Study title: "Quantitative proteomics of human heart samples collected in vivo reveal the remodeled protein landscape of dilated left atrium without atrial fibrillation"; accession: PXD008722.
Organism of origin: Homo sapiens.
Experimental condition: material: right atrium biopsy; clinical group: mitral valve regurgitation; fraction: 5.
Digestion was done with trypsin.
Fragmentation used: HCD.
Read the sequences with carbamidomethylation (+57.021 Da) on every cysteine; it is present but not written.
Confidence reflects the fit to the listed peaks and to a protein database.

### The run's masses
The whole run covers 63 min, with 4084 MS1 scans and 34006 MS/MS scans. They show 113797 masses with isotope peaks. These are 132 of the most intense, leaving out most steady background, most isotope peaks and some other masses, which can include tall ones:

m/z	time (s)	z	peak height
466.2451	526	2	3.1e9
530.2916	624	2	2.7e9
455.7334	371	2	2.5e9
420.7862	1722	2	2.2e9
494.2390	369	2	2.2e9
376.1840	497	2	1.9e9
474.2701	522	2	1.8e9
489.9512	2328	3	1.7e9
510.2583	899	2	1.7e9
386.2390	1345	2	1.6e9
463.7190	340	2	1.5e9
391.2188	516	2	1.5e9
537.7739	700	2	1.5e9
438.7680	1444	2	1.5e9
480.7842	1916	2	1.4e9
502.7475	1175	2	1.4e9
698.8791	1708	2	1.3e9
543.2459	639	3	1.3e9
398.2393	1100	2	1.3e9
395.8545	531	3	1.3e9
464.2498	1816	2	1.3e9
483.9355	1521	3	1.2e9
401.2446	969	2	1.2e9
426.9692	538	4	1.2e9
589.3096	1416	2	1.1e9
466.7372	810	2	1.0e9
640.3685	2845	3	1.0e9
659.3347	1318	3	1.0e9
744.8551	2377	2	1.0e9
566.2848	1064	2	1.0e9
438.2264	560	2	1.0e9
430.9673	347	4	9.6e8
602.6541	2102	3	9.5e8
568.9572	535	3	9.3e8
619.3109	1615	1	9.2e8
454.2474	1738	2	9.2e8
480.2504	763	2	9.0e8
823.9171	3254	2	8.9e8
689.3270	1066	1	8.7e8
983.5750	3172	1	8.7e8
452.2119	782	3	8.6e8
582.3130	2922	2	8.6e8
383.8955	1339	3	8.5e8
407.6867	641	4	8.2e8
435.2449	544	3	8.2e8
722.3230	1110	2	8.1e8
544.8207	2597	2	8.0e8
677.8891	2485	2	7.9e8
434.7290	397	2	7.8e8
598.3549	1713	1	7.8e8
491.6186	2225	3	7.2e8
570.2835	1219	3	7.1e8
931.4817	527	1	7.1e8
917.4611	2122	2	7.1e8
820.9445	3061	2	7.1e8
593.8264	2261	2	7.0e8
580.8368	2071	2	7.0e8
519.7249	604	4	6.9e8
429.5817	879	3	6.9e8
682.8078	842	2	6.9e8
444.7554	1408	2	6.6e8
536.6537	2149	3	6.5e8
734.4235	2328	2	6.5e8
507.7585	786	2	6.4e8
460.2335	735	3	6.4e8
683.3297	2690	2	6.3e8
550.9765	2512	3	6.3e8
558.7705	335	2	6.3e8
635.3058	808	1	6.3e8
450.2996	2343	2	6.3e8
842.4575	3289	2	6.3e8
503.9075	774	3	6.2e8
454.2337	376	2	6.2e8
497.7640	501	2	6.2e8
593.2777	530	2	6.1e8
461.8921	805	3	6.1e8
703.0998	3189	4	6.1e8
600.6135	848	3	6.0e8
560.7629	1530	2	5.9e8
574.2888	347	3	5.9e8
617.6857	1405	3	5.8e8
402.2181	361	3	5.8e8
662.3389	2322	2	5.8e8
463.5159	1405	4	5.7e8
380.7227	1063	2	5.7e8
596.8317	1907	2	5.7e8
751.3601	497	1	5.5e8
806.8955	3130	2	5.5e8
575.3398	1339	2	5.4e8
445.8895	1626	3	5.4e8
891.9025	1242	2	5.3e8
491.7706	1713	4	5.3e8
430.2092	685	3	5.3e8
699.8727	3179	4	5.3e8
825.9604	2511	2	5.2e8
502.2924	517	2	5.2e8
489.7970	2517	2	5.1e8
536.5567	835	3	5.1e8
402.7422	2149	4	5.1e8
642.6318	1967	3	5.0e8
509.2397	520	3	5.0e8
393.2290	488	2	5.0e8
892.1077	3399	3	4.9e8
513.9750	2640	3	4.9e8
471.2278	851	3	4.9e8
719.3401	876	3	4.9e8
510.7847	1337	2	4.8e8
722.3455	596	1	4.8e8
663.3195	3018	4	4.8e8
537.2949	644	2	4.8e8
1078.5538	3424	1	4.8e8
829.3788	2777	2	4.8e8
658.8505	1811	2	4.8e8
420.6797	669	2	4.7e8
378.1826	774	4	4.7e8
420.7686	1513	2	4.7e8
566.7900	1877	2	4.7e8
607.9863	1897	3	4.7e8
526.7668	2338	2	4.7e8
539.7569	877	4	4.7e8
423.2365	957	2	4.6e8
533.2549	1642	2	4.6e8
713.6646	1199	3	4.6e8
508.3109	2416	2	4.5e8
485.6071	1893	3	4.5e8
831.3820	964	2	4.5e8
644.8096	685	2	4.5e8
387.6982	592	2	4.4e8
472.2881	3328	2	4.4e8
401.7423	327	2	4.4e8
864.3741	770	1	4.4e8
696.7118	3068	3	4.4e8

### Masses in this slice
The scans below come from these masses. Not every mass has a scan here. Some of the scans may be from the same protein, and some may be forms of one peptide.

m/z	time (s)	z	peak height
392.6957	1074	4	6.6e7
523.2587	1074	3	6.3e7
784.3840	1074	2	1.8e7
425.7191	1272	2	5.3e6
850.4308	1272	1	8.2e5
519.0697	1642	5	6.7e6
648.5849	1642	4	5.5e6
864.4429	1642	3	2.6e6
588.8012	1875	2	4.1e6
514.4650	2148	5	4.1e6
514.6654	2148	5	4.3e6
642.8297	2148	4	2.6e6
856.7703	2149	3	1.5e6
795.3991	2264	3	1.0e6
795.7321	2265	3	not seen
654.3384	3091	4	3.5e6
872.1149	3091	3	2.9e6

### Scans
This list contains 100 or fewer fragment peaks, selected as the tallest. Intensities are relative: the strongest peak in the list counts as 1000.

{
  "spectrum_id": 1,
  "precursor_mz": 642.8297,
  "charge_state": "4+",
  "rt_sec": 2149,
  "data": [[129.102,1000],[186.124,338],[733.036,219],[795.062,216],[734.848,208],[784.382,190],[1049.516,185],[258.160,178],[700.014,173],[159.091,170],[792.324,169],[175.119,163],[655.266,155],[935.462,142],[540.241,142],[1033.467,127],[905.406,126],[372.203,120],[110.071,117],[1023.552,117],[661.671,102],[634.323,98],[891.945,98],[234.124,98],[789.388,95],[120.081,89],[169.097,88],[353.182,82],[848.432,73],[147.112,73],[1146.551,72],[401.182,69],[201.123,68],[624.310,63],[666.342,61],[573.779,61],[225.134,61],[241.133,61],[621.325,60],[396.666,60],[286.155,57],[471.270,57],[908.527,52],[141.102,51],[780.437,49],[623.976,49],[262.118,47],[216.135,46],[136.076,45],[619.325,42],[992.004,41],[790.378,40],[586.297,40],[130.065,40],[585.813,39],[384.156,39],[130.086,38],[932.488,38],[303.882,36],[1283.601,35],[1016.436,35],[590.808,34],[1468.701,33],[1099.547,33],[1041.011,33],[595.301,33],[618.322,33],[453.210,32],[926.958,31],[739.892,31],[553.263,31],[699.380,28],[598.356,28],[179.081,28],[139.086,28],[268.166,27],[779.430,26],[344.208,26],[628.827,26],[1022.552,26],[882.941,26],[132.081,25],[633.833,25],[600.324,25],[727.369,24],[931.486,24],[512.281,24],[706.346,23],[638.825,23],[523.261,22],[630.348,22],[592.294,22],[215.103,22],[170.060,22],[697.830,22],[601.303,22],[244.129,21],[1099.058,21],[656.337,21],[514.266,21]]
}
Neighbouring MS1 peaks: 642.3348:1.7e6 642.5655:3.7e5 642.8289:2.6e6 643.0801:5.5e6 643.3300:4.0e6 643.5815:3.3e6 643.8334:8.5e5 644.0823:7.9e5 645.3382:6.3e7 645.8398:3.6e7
Suggested sequence: GKWVDLSSKVGQHLQLHDSYDR (99%)
Protein: Myosin-binding protein C, cardiac-type (MYBPC3, Q14896)
Fragment matches: 110.071 -> H immonium | 136.076 -> Y immonium | 159.091 -> W immonium | 169.097 -> b2-NH3 | 175.119 -> y1 | 186.124 -> b2 | 201.123 -> LS internal | 215.103 -> VD internal | 216.135 -> SK internal | 258.160 -> WV-CO internal | 286.155 -> WV internal | 344.208 -> a3 | 372.203 -> b3 | 396.666 -> y6^2 | 401.182 -> WVD internal | 453.210 -> y3 | 471.270 -> b4 | 514.266 -> WVDL internal | 523.261 -> y13^3 | 540.241 -> y4 | 573.779 -> y9^2 | 586.297 -> b5 | 623.976 -> y16^3 | 624.310 -> y16^3 13C | 655.266 -> y5 | 661.671 -> y17^3 | 697.830 -> y11-NH3^2 | 699.380 -> b6 | 700.014 -> y18^3 | 733.036 -> y19^3 | 734.848 -> y12^2 | 784.382 -> y13^2 | 792.324 -> y6 | 795.062 -> y20^3 | 848.432 -> y14^2 | 882.941 -> y15-H2O^2 | 891.945 -> y15^2 | 905.406 -> y7 | 935.462 -> y16^2 | 992.004 -> y17^2 | 1016.436 -> y8-NH3 | 1033.467 -> y8 | 1041.011 -> y18-NH3^2 | 1049.516 -> y18^2 | 1099.058 -> y19^2 | 1146.551 -> y9 | 1283.601 -> y10 | 1468.701 -> y12

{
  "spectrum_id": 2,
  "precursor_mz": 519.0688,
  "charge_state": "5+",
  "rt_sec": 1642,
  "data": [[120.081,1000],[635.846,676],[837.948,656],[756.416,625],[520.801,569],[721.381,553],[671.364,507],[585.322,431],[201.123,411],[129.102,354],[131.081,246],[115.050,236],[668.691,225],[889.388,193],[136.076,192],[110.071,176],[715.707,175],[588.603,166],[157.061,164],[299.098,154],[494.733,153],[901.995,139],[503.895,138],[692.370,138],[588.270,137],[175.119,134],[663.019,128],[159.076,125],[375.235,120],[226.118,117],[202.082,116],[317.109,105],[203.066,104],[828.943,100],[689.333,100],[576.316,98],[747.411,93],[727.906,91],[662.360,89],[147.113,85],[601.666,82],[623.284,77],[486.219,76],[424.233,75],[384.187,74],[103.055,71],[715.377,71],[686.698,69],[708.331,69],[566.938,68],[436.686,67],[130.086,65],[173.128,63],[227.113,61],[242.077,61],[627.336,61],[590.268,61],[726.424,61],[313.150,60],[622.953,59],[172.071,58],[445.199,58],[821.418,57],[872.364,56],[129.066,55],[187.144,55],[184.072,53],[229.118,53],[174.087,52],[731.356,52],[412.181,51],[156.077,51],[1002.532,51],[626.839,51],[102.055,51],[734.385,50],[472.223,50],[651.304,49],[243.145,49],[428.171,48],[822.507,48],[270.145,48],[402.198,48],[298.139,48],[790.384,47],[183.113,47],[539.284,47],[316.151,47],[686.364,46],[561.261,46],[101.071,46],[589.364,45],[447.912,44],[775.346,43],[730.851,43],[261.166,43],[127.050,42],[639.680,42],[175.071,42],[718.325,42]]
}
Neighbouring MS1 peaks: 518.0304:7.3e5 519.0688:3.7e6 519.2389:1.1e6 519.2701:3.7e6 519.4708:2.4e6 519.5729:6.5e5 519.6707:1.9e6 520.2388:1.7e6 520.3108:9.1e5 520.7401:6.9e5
Suggested sequence: GGSDISASNKYGLATEGTRHTLTVR (99%)
Protein: Myosin-binding protein C, cardiac-type (MYBPC3, Q14896)
Fragment matches: 102.055 -> E immonium | 110.071 -> H immonium | 115.050 -> b2 | 131.081 -> SA-CO internal | 136.076 -> Y immonium | 159.076 -> SA internal | 173.128 -> IS-CO internal | 174.087 -> a3 | 175.071 -> SD-CO internal | 175.119 -> y1 | 183.113 -> IS-H2O internal | 184.072 -> b3-H2O | 201.123 -> IS internal | 202.082 -> b3 | 203.066 -> SD internal | 229.118 -> DI internal | 243.145 -> NK internal | 298.139 -> SDI-H2O internal | 299.098 -> b4-H2O | 316.151 -> SDI internal | 317.109 -> b4 | 375.235 -> y3 | 412.181 -> b5-H2O | 424.233 -> y11^3 | 447.912 -> y12^3 | 520.801 -> y9^2 | 576.316 -> y10-H2O^2 | 585.322 -> y10^2 | 589.364 -> y5 | 601.666 -> y16^3 | 626.839 -> y11-H2O^2 | 627.336 -> y11-NH3^2 | 635.846 -> y11^2 | 639.680 -> y17^3 | 662.360 -> y12-H2O^2 | 668.691 -> y18^3 | 671.364 -> y12^2 | 692.370 -> y19^3 | 721.381 -> y20^3 | 726.424 -> y6 | 727.906 -> y13^2 | 747.411 -> y14-H2O^2 | 756.416 -> y14^2 | 828.943 -> y15-H2O^2 | 837.948 -> y15^2 | 901.995 -> y16^2 | 1002.532 -> y18^2

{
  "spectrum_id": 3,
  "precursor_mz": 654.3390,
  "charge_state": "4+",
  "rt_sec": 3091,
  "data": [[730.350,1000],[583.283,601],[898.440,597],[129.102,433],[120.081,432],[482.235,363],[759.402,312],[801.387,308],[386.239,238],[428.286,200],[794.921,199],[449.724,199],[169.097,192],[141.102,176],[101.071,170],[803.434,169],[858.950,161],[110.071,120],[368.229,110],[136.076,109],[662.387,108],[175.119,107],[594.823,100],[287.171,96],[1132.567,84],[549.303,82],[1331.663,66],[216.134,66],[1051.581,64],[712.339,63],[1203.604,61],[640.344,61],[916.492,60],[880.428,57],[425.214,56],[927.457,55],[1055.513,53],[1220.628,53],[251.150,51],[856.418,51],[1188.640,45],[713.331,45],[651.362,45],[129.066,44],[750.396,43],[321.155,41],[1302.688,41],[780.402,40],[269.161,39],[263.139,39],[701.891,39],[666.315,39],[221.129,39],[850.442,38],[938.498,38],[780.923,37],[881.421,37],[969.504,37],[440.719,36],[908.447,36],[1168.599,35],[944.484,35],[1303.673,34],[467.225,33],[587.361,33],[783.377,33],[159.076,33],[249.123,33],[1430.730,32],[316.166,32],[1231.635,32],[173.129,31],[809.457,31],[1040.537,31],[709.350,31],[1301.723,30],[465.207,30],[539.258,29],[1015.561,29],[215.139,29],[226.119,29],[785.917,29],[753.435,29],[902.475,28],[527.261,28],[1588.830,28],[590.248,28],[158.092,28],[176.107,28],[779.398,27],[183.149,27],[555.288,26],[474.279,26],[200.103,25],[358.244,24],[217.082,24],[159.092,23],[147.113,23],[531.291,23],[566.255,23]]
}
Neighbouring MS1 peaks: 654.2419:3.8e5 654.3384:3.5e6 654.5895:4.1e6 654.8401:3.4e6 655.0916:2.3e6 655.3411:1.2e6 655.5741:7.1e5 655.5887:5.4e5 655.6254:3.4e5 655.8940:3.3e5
Suggested sequence: ASKVYLFELHITDAQPAFTGSYR (99%)
Protein: Myosin-binding protein C, cardiac-type (MYBPC3, Q14896)
Fragment matches: 101.071 -> Q immonium | 110.071 -> H immonium | 120.081 -> F immonium | 136.076 -> Y immonium | 141.102 -> PA-CO internal | 158.092 -> y1-NH3 | 159.076 -> b2 | 169.097 -> PA internal | 175.119 -> y1 | 200.103 -> AQ internal | 215.139 -> IT internal | 216.134 -> SK internal | 217.082 -> TD internal | 221.129 -> FT-CO internal | 226.119 -> QP internal | 249.123 -> FT internal | 251.150 -> LH internal | 263.139 -> VY internal | 269.161 -> b3-H2O | 287.171 -> b3 | 316.166 -> PAF internal | 321.155 -> y2-NH3 | 358.244 -> a4 | 368.229 -> b4-H2O | 386.239 -> b4 | 425.214 -> y3 | 440.719 -> y8-H2O^2 | 449.724 -> y8^2 | 465.207 -> y4-NH3 | 467.225 -> HITD internal | 482.235 -> y4 | 527.261 -> FELH internal | 531.291 -> b5-H2O | 549.303 -> b5 | 566.255 -> y5-NH3 | 583.283 -> y5 | 594.823 -> b10^2 | 651.362 -> b11^2 | 662.387 -> b6 | 701.891 -> b12^2 | 712.339 -> y6-H2O | 713.331 -> y6-NH3 | 730.350 -> y6 | 750.396 -> b13-H2O^2 | 759.402 -> b13^2 | 783.377 -> y7-H2O | 785.917 -> b14-H2O^2 | 794.921 -> b14^2 | 801.387 -> y7 | 809.457 -> b7 | 850.442 -> b15-NH3^2 | 858.950 -> b15^2 | 880.428 -> y8-H2O | 881.421 -> y8-NH3 | 898.440 -> y8 | 938.498 -> b8 | 1051.581 -> b9 | 1188.640 -> b10 | 1301.723 -> b11 | 1588.830 -> b14

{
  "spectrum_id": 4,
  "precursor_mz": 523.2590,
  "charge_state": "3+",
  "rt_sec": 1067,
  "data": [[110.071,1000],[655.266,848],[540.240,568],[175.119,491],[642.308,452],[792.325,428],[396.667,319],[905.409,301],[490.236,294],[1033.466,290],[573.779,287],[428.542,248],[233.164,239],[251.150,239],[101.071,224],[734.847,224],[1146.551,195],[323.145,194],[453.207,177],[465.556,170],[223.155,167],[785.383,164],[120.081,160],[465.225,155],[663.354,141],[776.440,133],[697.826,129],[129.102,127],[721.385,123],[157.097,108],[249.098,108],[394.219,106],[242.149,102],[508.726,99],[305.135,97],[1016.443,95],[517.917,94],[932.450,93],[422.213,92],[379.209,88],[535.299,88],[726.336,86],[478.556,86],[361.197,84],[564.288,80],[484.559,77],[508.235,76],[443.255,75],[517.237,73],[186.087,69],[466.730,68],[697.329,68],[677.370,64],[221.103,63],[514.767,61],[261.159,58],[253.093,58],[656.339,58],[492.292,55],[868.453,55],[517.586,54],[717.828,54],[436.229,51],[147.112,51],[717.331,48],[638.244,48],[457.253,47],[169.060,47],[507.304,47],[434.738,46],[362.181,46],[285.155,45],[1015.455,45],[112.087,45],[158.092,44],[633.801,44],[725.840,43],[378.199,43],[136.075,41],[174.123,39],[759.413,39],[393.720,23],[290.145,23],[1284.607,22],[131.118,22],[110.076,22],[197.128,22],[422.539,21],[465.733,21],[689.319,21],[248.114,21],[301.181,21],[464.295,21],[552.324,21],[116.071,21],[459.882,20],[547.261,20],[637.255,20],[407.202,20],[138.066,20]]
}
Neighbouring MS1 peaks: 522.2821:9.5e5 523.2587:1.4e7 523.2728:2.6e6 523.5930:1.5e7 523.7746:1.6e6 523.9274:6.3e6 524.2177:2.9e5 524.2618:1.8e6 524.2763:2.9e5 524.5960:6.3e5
Relative to scan 1, this peptide measures about 1000.53 Da lighter. Recurring here: scan 1's y5, y6, y6^2, y7, y8, y9, y9^2 and y12^2.
Suggested sequence: VGQHLQLHDSYDR (99%)
Protein: Myosin-binding protein C, cardiac-type (MYBPC3, Q14896)
Fragment matches: 101.071 -> Q immonium | 110.071 -> H immonium | 112.087 -> R-NH3 immonium | 129.102 -> a2 | 136.075 -> Y immonium | 157.097 -> b2 | 158.092 -> y1-NH3 | 175.119 -> y1 | 186.087 -> GQ internal | 223.155 -> HL-CO internal | 242.149 -> LQ internal | 251.150 -> HL internal | 253.093 -> HD internal | 285.155 -> b3 | 290.145 -> y2 | 323.145 -> GQH internal | 379.209 -> QHL internal | 394.219 -> a4 | 396.667 -> y6^2 | 422.213 -> b4 | 428.542 -> y10^3 | 436.229 -> GQHL internal | 453.207 -> y3 | 457.253 -> b8^2 | 490.236 -> y12^3 | 492.292 -> HLQL internal | 507.304 -> a5 | 508.235 -> y8-H2O^2 | 508.726 -> y8-NH3^2 | 514.767 -> b9^2 | 517.237 -> y8^2 | 517.586 -> parent-NH3^3 | 517.917 -> parent-NH3^3 13C | 535.299 -> b5 | 540.240 -> y4 | 573.779 -> y9^2 | 633.801 -> y10-NH3^2 | 637.255 -> y5-H2O | 638.244 -> y5-NH3 | 642.308 -> y10^2 | 655.266 -> y5 | 663.354 -> b6 | 697.329 -> b12^2 | 697.826 -> y11-NH3^2 | 725.840 -> y12-H2O^2 | 726.336 -> y12-NH3^2 | 734.847 -> y12^2 | 759.413 -> b7-NH3 | 776.440 -> b7 | 792.325 -> y6 | 905.409 -> y7 | 1015.455 -> y8-H2O | 1016.443 -> y8-NH3 | 1033.466 -> y8 | 1146.551 -> y9

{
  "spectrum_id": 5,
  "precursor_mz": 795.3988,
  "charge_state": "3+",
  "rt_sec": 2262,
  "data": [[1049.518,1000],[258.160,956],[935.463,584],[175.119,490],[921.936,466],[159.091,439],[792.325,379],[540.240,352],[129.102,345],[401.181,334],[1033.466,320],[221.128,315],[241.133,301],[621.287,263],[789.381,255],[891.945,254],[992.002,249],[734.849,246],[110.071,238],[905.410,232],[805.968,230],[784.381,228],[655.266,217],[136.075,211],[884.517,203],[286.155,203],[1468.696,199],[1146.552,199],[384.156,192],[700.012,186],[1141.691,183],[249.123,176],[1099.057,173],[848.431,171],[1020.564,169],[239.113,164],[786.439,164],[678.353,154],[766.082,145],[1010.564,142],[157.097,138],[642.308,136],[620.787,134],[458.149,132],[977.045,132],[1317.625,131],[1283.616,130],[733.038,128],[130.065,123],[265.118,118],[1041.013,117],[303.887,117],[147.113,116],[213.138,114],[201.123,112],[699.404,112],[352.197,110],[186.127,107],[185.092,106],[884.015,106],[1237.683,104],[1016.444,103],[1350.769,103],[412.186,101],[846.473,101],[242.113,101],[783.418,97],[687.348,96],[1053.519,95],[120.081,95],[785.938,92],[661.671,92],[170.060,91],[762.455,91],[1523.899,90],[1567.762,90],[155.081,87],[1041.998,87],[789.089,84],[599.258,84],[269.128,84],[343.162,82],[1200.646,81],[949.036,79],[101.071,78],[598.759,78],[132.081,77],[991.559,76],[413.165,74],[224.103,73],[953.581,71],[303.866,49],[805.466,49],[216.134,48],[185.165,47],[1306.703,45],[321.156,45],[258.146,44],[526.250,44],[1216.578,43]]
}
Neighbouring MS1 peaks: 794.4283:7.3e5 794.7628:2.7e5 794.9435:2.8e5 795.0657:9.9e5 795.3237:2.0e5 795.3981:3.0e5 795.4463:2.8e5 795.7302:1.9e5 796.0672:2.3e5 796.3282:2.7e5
Suggested sequence: WVDLSSKVGQHLQLHDSYDR selected as M+1 (99%)
Protein: Myosin-binding protein C, cardiac-type (MYBPC3, Q14896)
Fragment matches: 101.071 -> Q immonium | 110.071 -> H immonium | 129.102 -> VG-CO internal | 136.075 -> Y immonium | 157.097 -> VG internal | 159.091 -> W immonium | 175.119 -> y1 | 201.123 -> LS internal | 216.134 -> SK internal | 258.160 -> a2 | 286.155 -> b2 | 401.181 -> b3 | 540.240 -> y4 | 642.308 -> y10^2 | 655.266 -> y5 | 661.671 -> y17^3 | 700.012 -> y18^3 | 733.038 -> y19^3 | 734.849 -> y12^2 | 784.381 -> y13^2 | 789.381 -> parent-NH3^3 | 792.325 -> y6 | 848.431 -> y14^2 | 891.945 -> y15^2 | 905.410 -> y7 | 935.463 -> y16^2 | 992.002 -> y17^2 | 1016.444 -> y8-NH3 | 1033.466 -> y8 | 1041.013 -> y18-NH3^2 | 1049.518 -> y18^2 | 1099.057 -> y19^2 | 1146.552 -> y9 | 1283.616 -> y10 | 1468.696 -> y12 | 1567.762 -> y13

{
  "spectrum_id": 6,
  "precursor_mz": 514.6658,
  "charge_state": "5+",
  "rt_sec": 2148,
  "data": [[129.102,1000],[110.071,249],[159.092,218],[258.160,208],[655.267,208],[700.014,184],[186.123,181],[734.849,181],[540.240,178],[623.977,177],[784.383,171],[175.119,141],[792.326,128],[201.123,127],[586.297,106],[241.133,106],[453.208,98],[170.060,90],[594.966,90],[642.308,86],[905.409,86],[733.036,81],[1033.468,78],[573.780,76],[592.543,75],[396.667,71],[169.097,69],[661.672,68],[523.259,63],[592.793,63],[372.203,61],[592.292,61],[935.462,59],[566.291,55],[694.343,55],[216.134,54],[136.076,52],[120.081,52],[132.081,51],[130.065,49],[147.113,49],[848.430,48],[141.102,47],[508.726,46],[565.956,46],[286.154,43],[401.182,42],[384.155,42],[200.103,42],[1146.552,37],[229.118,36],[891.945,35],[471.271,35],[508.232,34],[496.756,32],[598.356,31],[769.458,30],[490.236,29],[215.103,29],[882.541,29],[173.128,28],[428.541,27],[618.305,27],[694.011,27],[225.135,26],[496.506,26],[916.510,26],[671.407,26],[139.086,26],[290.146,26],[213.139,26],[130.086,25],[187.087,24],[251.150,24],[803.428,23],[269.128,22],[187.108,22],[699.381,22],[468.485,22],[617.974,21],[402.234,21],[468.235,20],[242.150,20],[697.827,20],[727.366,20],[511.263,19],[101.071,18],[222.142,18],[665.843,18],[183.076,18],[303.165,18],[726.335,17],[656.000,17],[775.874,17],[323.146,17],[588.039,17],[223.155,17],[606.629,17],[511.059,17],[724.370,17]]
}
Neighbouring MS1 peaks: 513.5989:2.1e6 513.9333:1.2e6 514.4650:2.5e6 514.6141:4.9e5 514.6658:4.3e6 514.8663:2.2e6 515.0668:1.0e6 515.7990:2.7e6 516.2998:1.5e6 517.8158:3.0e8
Suggested sequence: GKWVDLSSKVGQHLQLHDSYDR selected as M+1 (99%)
Protein: Myosin-binding protein C, cardiac-type (MYBPC3, Q14896)
Fragment matches: 101.071 -> Q immonium | 110.071 -> H immonium | 136.076 -> Y immonium | 159.092 -> W immonium | 169.097 -> b2-NH3 | 173.128 -> LS-CO internal | 175.119 -> y1 | 186.123 -> b2 | 187.108 -> VD-CO internal | 201.123 -> LS internal | 215.103 -> VD internal | 216.134 -> SK internal | 223.155 -> HL-CO internal | 229.118 -> DL internal | 242.150 -> LQ internal | 251.150 -> HL internal | 258.160 -> WV-CO internal | 286.154 -> WV internal | 290.146 -> y2 | 303.165 -> SSK internal | 323.146 -> GQH internal | 372.203 -> b3 | 396.667 -> y6^2 | 401.182 -> WVD internal | 402.234 -> SSKV internal | 428.541 -> y10^3 | 453.208 -> y3 | 471.271 -> b4 | 490.236 -> y12^3 | 508.232 -> y8-H2O^2 | 508.726 -> y8-NH3^2 | 511.059 -> parent-NH3^5 | 511.263 -> parent-NH3^5 13C | 523.259 -> y13^3 | 540.240 -> y4 | 565.956 -> y14^3 | 566.291 -> y14^3 13C | 573.780 -> y9^2 | 586.297 -> b5 | 594.966 -> y15^3 | 623.977 -> y16^3 | 642.308 -> y10^2 | 655.267 -> y5 | 661.672 -> y17^3 | 697.827 -> y11-NH3^2 | 699.381 -> b6 | 700.014 -> y18^3 | 726.335 -> y12-NH3^2 | 733.036 -> y19^3 | 734.849 -> y12^2 | 775.874 -> y13-NH3^2 | 784.383 -> y13^2 | 792.326 -> y6 | 848.430 -> y14^2 | 891.945 -> y15^2 | 905.409 -> y7 | 935.462 -> y16^2 | 1033.468 -> y8 | 1146.552 -> y9

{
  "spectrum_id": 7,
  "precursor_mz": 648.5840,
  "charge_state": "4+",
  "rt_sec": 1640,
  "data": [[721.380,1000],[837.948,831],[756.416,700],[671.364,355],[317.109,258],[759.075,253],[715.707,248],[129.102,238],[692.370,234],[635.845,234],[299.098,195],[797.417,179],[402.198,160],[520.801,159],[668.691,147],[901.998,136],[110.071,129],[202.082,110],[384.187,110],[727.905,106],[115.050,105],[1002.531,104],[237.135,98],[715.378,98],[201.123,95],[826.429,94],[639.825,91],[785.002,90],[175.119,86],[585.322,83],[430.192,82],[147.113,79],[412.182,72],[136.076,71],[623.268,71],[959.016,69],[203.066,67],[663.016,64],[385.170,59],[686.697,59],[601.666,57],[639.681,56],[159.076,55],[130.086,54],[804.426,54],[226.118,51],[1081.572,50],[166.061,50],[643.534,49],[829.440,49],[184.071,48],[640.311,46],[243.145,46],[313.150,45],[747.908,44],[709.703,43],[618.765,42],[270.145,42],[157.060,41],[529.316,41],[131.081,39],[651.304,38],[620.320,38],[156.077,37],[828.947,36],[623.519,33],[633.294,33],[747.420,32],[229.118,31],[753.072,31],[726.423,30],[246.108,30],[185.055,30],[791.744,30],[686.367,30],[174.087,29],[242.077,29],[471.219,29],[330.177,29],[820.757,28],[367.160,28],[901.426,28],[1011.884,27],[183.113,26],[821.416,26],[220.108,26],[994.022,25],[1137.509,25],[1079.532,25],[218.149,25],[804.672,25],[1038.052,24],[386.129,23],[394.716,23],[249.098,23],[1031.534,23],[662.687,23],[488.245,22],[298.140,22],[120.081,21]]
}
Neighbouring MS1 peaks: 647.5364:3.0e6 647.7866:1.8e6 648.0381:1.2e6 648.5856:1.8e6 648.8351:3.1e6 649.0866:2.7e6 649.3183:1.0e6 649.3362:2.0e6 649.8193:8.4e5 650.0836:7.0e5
The same neutral mass as scan 2, in a different charge state and at about the same time. The peaks in common include that scan's y15^2, y16^2, y16^3, y17^3, y18^2, y18^3, y19^3 and y20^3.
Suggested sequence: GGSDISASNKYGLATEGTRHTLTVR (99%)
Protein: Myosin-binding protein C, cardiac-type (MYBPC3, Q14896)
Fragment matches: 110.071 -> H immonium | 115.050 -> b2 | 131.081 -> SA-CO internal | 136.076 -> Y immonium | 159.076 -> SA internal | 174.087 -> a3 | 175.119 -> y1 | 183.113 -> IS-H2O internal | 184.071 -> b3-H2O | 185.055 -> SD-H2O internal | 201.123 -> IS internal | 202.082 -> b3 | 203.066 -> SD internal | 229.118 -> DI internal | 243.145 -> NK internal | 246.108 -> SAS internal | 299.098 -> b4-H2O | 317.109 -> b4 | 330.177 -> SNK internal | 402.198 -> a5 | 412.182 -> b5-H2O | 430.192 -> b5 | 520.801 -> y9^2 | 585.322 -> y10^2 | 601.666 -> y16^3 | 635.845 -> y11^2 | 639.681 -> y17^3 | 668.691 -> y18^3 | 671.364 -> y12^2 | 692.370 -> y19^3 | 721.380 -> y20^3 | 726.423 -> y6 | 727.905 -> y13^2 | 747.908 -> y14-NH3^2 | 756.416 -> y14^2 | 759.075 -> y21^3 | 797.417 -> y22^3 | 826.429 -> y23^3 | 828.947 -> y15-H2O^2 | 829.440 -> y15-NH3^2 | 837.948 -> y15^2 | 901.998 -> y16^2 | 959.016 -> y17^2 | 994.022 -> y18-NH3^2 | 1002.531 -> y18^2 | 1038.052 -> y19^2 | 1081.572 -> y20^2 | 1137.509 -> b12

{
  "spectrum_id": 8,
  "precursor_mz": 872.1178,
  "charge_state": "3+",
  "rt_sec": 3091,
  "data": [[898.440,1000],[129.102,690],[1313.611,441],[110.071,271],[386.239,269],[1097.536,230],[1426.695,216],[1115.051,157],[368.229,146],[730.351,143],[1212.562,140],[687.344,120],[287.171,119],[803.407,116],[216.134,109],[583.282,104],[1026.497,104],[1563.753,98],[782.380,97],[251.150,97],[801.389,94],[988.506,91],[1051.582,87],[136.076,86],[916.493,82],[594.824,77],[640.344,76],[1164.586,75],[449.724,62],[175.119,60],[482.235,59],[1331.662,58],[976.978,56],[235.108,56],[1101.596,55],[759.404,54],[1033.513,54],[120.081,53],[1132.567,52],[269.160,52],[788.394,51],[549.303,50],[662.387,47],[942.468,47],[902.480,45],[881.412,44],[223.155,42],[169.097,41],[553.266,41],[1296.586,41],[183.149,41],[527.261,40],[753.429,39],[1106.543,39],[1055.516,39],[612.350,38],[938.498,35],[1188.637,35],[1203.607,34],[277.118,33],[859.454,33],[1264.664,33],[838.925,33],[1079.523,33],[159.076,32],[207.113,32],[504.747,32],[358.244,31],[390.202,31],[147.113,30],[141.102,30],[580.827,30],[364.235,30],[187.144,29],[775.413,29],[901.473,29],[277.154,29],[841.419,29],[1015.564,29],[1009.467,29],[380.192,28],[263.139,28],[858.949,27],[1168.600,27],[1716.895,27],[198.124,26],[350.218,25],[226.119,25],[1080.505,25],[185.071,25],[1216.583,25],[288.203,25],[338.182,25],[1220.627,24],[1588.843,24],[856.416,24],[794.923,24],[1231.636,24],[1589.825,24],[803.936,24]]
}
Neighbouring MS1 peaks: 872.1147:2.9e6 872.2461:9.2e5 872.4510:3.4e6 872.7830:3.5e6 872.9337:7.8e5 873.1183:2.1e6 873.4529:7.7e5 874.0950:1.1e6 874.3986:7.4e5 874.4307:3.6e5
The same neutral mass as scan 3, in a different charge state and at about the same time. The peaks in common include that scan's b15^2, y1, y4, y5, y6, y7, y8 and y8^2.
Suggested sequence: ASKVYLFELHITDAQPAFTGSYR (99%)
Protein: Myosin-binding protein C, cardiac-type (MYBPC3, Q14896)
Fragment matches: 110.071 -> H immonium | 120.081 -> F immonium | 136.076 -> Y immonium | 141.102 -> PA-CO internal | 159.076 -> b2 | 169.097 -> PA internal | 175.119 -> y1 | 198.124 -> QP-CO internal | 216.134 -> SK internal | 223.155 -> LH-CO internal | 226.119 -> QP internal | 251.150 -> LH internal | 263.139 -> VY internal | 269.160 -> b3-H2O | 277.118 -> FE internal | 277.154 -> YL internal | 287.171 -> b3 | 338.182 -> y2 | 358.244 -> a4 | 364.235 -> LHI internal | 368.229 -> b4-H2O | 380.192 -> ELH internal | 386.239 -> b4 | 390.202 -> LFE internal | 449.724 -> y8^2 | 482.235 -> y4 | 504.747 -> y9-H2O^2 | 527.261 -> FELH internal | 549.303 -> b5 | 553.266 -> YLFE internal | 583.282 -> y5 | 594.824 -> b10^2 | 662.387 -> b6 | 730.351 -> y6 | 759.404 -> b13^2 | 782.380 -> y14^2 | 794.923 -> b14^2 | 801.389 -> y7 | 838.925 -> y15^2 | 858.949 -> b15^2 | 859.454 -> b15^2 13C | 881.412 -> y8-NH3 | 898.440 -> y8 | 938.498 -> b8 | 976.978 -> y17^2 | 1009.467 -> y9-NH3 | 1026.497 -> y9 | 1033.513 -> y18^2 | 1051.582 -> b9 | 1079.523 -> y10-H2O | 1080.505 -> y10-NH3 | 1097.536 -> y10 | 1106.543 -> y19-NH3^2 | 1115.051 -> y19^2 | 1164.586 -> y20^2 | 1188.637 -> b10 | 1212.562 -> y11 | 1296.586 -> y12-NH3 | 1313.611 -> y12 | 1426.695 -> y13 | 1563.753 -> y14 | 1588.843 -> b14 | 1716.895 -> b15

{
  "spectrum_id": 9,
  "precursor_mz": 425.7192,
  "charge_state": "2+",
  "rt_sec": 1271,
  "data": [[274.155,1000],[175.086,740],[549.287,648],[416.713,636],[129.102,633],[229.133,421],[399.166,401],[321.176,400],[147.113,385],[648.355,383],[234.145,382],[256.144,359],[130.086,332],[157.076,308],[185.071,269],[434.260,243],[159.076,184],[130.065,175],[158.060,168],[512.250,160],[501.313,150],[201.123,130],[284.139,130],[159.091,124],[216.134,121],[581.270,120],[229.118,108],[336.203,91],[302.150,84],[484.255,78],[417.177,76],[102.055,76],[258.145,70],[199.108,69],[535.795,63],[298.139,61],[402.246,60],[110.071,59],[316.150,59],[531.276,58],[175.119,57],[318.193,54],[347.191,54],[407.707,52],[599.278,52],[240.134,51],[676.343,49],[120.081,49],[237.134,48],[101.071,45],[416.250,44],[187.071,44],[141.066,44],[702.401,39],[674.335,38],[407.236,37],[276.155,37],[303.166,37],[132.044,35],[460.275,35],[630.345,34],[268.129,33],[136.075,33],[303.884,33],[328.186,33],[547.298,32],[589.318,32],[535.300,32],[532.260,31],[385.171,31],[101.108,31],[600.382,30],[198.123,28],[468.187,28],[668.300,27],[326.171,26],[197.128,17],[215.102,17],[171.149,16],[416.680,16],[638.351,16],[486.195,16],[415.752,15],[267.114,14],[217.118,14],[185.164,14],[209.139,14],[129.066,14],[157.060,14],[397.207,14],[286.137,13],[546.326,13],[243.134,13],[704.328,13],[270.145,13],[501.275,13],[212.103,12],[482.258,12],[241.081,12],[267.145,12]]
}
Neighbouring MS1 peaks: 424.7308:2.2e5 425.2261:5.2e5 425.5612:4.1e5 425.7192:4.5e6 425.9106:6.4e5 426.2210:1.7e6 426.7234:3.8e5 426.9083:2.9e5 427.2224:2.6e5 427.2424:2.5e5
Suggested sequence: W(+15.99)VDLSSK (90%)
Protein: Myosin-binding protein C, cardiac-type (MYBPC3, Q14896)
Fragment matches: 101.108 -> K immonium | 129.102 -> y1-H2O | 130.086 -> y1-NH3 | 147.113 -> y1 | 159.091 -> W immonium | 175.086 -> a1 | 201.123 -> LS internal | 215.102 -> VD internal | 216.134 -> y2-H2O | 217.118 -> y2-NH3 | 229.118 -> DL internal | 234.145 -> y2 | 274.155 -> a2 | 284.139 -> b2-H2O | 298.139 -> DLS-H2O internal | 302.150 -> b2 | 303.166 -> y3-H2O | 316.150 -> DLS internal | 321.176 -> y3 | 328.186 -> VDL internal | 399.166 -> b3-H2O | 416.250 -> y4-H2O | 416.713 -> parent-H2O^2 | 417.177 -> b3 | 434.260 -> y4 | 512.250 -> b4-H2O | 531.276 -> y5-H2O | 532.260 -> y5-NH3 | 549.287 -> y5 | 599.278 -> b5-H2O | 630.345 -> y6-H2O | 648.355 -> y6 | 704.328 -> b6

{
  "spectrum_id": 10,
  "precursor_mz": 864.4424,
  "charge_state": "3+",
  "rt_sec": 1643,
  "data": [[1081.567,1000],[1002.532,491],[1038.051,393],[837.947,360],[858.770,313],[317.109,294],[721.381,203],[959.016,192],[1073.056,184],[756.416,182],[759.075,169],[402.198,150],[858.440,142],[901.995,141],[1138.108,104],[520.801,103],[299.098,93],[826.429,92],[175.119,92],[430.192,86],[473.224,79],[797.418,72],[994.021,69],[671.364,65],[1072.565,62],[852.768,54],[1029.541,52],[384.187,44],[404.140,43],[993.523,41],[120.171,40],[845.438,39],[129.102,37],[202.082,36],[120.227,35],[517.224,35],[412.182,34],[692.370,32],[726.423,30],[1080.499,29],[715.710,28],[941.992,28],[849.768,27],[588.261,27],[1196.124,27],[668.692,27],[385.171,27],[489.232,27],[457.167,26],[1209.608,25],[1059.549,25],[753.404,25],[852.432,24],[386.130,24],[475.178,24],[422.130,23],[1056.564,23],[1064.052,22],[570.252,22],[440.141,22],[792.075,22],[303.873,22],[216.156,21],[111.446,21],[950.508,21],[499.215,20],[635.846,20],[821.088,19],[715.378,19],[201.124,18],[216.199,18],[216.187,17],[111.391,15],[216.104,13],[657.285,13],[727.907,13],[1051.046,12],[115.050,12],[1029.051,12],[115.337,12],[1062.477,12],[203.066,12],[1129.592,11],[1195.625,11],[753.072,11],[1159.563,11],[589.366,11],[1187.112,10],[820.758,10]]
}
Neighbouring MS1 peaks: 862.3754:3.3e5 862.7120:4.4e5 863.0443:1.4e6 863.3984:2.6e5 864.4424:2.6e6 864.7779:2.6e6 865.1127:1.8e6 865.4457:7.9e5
The same neutral mass as scan 7, at another charge and at about the same time. Shared peaks include that scan's y15^2, y16^2, y17^2, y18^2, y19^2, y20^2, y22^3 and y23^3.
Suggested sequence: GGSDISASNKYGLATEGTRHTLTVR (99%)
Protein: Myosin-binding protein C, cardiac-type (MYBPC3, Q14896)
Fragment matches: 115.050 -> b2 | 175.119 -> y1 | 201.124 -> IS internal | 202.082 -> b3 | 203.066 -> SD internal | 299.098 -> b4-H2O | 317.109 -> b4 | 402.198 -> a5 | 412.182 -> b5-H2O | 430.192 -> b5 | 489.232 -> a6 | 499.215 -> b6-H2O | 517.224 -> b6 | 520.801 -> y9^2 | 570.252 -> b7-H2O | 588.261 -> b7 | 589.366 -> y5 | 635.846 -> y11^2 | 657.285 -> b8-H2O | 671.364 -> y12^2 | 726.423 -> y6 | 727.907 -> y13^2 | 756.416 -> y14^2 | 797.418 -> y22^3 | 826.429 -> y23^3 | 837.947 -> y15^2 | 845.438 -> y24^3 | 858.440 -> parent-H2O^3 | 858.770 -> parent-NH3^3 | 901.995 -> y16^2 | 950.508 -> y17-NH3^2 | 959.016 -> y17^2 | 993.523 -> y18-H2O^2 | 994.021 -> y18-NH3^2 | 1002.532 -> y18^2 | 1029.051 -> y19-H2O^2 | 1029.541 -> y19-NH3^2 | 1038.051 -> y19^2 | 1062.477 -> b11-H2O | 1072.565 -> y20-H2O^2 | 1073.056 -> y20-NH3^2 | 1080.499 -> b11 | 1081.567 -> y20^2 | 1129.592 -> y21-NH3^2 | 1138.108 -> y21^2 | 1159.563 -> b23^2 | 1187.112 -> y22-NH3^2 | 1195.625 -> y22^2 | 1196.124 -> y22^2 13C

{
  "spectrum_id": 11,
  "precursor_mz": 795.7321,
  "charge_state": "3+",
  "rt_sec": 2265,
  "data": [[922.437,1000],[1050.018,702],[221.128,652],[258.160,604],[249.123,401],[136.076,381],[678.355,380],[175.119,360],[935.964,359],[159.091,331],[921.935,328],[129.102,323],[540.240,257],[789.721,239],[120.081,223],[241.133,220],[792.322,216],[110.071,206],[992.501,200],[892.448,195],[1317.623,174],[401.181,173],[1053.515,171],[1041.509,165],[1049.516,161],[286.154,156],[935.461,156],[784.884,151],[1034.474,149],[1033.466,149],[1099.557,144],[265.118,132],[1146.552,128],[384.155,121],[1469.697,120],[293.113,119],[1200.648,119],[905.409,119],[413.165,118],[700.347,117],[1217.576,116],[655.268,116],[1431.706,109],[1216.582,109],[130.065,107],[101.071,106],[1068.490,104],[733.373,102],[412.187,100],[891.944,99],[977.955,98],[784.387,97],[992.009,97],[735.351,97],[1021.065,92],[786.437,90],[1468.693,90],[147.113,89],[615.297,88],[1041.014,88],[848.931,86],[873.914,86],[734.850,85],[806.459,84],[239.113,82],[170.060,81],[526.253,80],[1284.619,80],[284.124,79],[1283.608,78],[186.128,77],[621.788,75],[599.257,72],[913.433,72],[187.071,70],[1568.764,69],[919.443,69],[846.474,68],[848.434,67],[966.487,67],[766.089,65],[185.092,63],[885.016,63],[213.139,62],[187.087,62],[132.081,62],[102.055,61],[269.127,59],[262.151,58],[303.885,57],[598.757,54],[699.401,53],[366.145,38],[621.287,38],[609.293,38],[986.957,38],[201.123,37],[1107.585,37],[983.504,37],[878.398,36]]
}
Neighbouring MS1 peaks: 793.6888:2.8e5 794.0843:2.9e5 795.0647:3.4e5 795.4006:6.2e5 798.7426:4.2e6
Suggested sequence: WVDLSSKVGQHLQLHDSYDR selected as M+2 (99%)
Protein: Myosin-binding protein C, cardiac-type (MYBPC3, Q14896)
Fragment matches: 101.071 -> Q immonium | 110.071 -> H immonium | 136.076 -> Y immonium | 159.091 -> W immonium | 175.119 -> y1 | 258.160 -> a2 | 286.154 -> b2 | 401.181 -> b3 | 540.240 -> y4 | 655.268 -> y5 | 734.850 -> y12^2 | 735.351 -> y12^2 13C | 784.387 -> y13^2 | 784.884 -> y13^2 13C | 792.322 -> y6 | 848.434 -> y14^2 | 848.931 -> y14^2 13C | 891.944 -> y15^2 | 892.448 -> y15^2 13C | 905.409 -> y7 | 935.461 -> y16^2 | 935.964 -> y16^2 13C | 992.009 -> y17^2 | 1033.466 -> y8 | 1034.474 -> y8 13C | 1041.014 -> y18-NH3^2 | 1041.509 -> y18-NH3^2 13C | 1049.516 -> y18^2 | 1050.018 -> y18^2 13C | 1146.552 -> y9 | 1283.608 -> y10 | 1284.619 -> y10 13C | 1468.693 -> y12 | 1469.697 -> y12 13C

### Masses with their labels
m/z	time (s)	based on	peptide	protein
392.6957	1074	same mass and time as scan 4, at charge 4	VGQHLQLHDSYDR	MYBPC3
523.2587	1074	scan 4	VGQHLQLHDSYDR	MYBPC3
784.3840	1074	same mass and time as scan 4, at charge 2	VGQHLQLHDSYDR	MYBPC3
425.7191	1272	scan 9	W(+15.99)VDLSSK	MYBPC3
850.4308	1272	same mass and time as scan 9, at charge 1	W(+15.99)VDLSSK	MYBPC3
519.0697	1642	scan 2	GGSDISASNKYGLATEGTRHTLTVR	MYBPC3
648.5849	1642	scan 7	GGSDISASNKYGLATEGTRHTLTVR	MYBPC3
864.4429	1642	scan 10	GGSDISASNKYGLATEGTRHTLTVR	MYBPC3
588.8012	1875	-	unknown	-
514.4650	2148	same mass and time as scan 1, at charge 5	GKWVDLSSKVGQHLQLHDSYDR	MYBPC3
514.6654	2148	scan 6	GKWVDLSSKVGQHLQLHDSYDR selected as M+1	MYBPC3
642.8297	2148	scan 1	GKWVDLSSKVGQHLQLHDSYDR	MYBPC3
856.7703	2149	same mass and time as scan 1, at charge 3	GKWVDLSSKVGQHLQLHDSYDR	MYBPC3
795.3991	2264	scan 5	WVDLSSKVGQHLQLHDSYDR selected as M+1	MYBPC3
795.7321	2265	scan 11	WVDLSSKVGQHLQLHDSYDR selected as M+2	MYBPC3
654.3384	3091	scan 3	ASKVYLFELHITDAQPAFTGSYR	MYBPC3
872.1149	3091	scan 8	ASKVYLFELHITDAQPAFTGSYR	MYBPC3

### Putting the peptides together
- Scans 1, 2, 3, 4, 5, 6, 7, 8, 9, 10 and 11: 6 peptides of Myosin-binding protein C, cardiac-type (MYBPC3, Q14896). These scans cover residues 45-69 and 194-238 of its 1274 residues.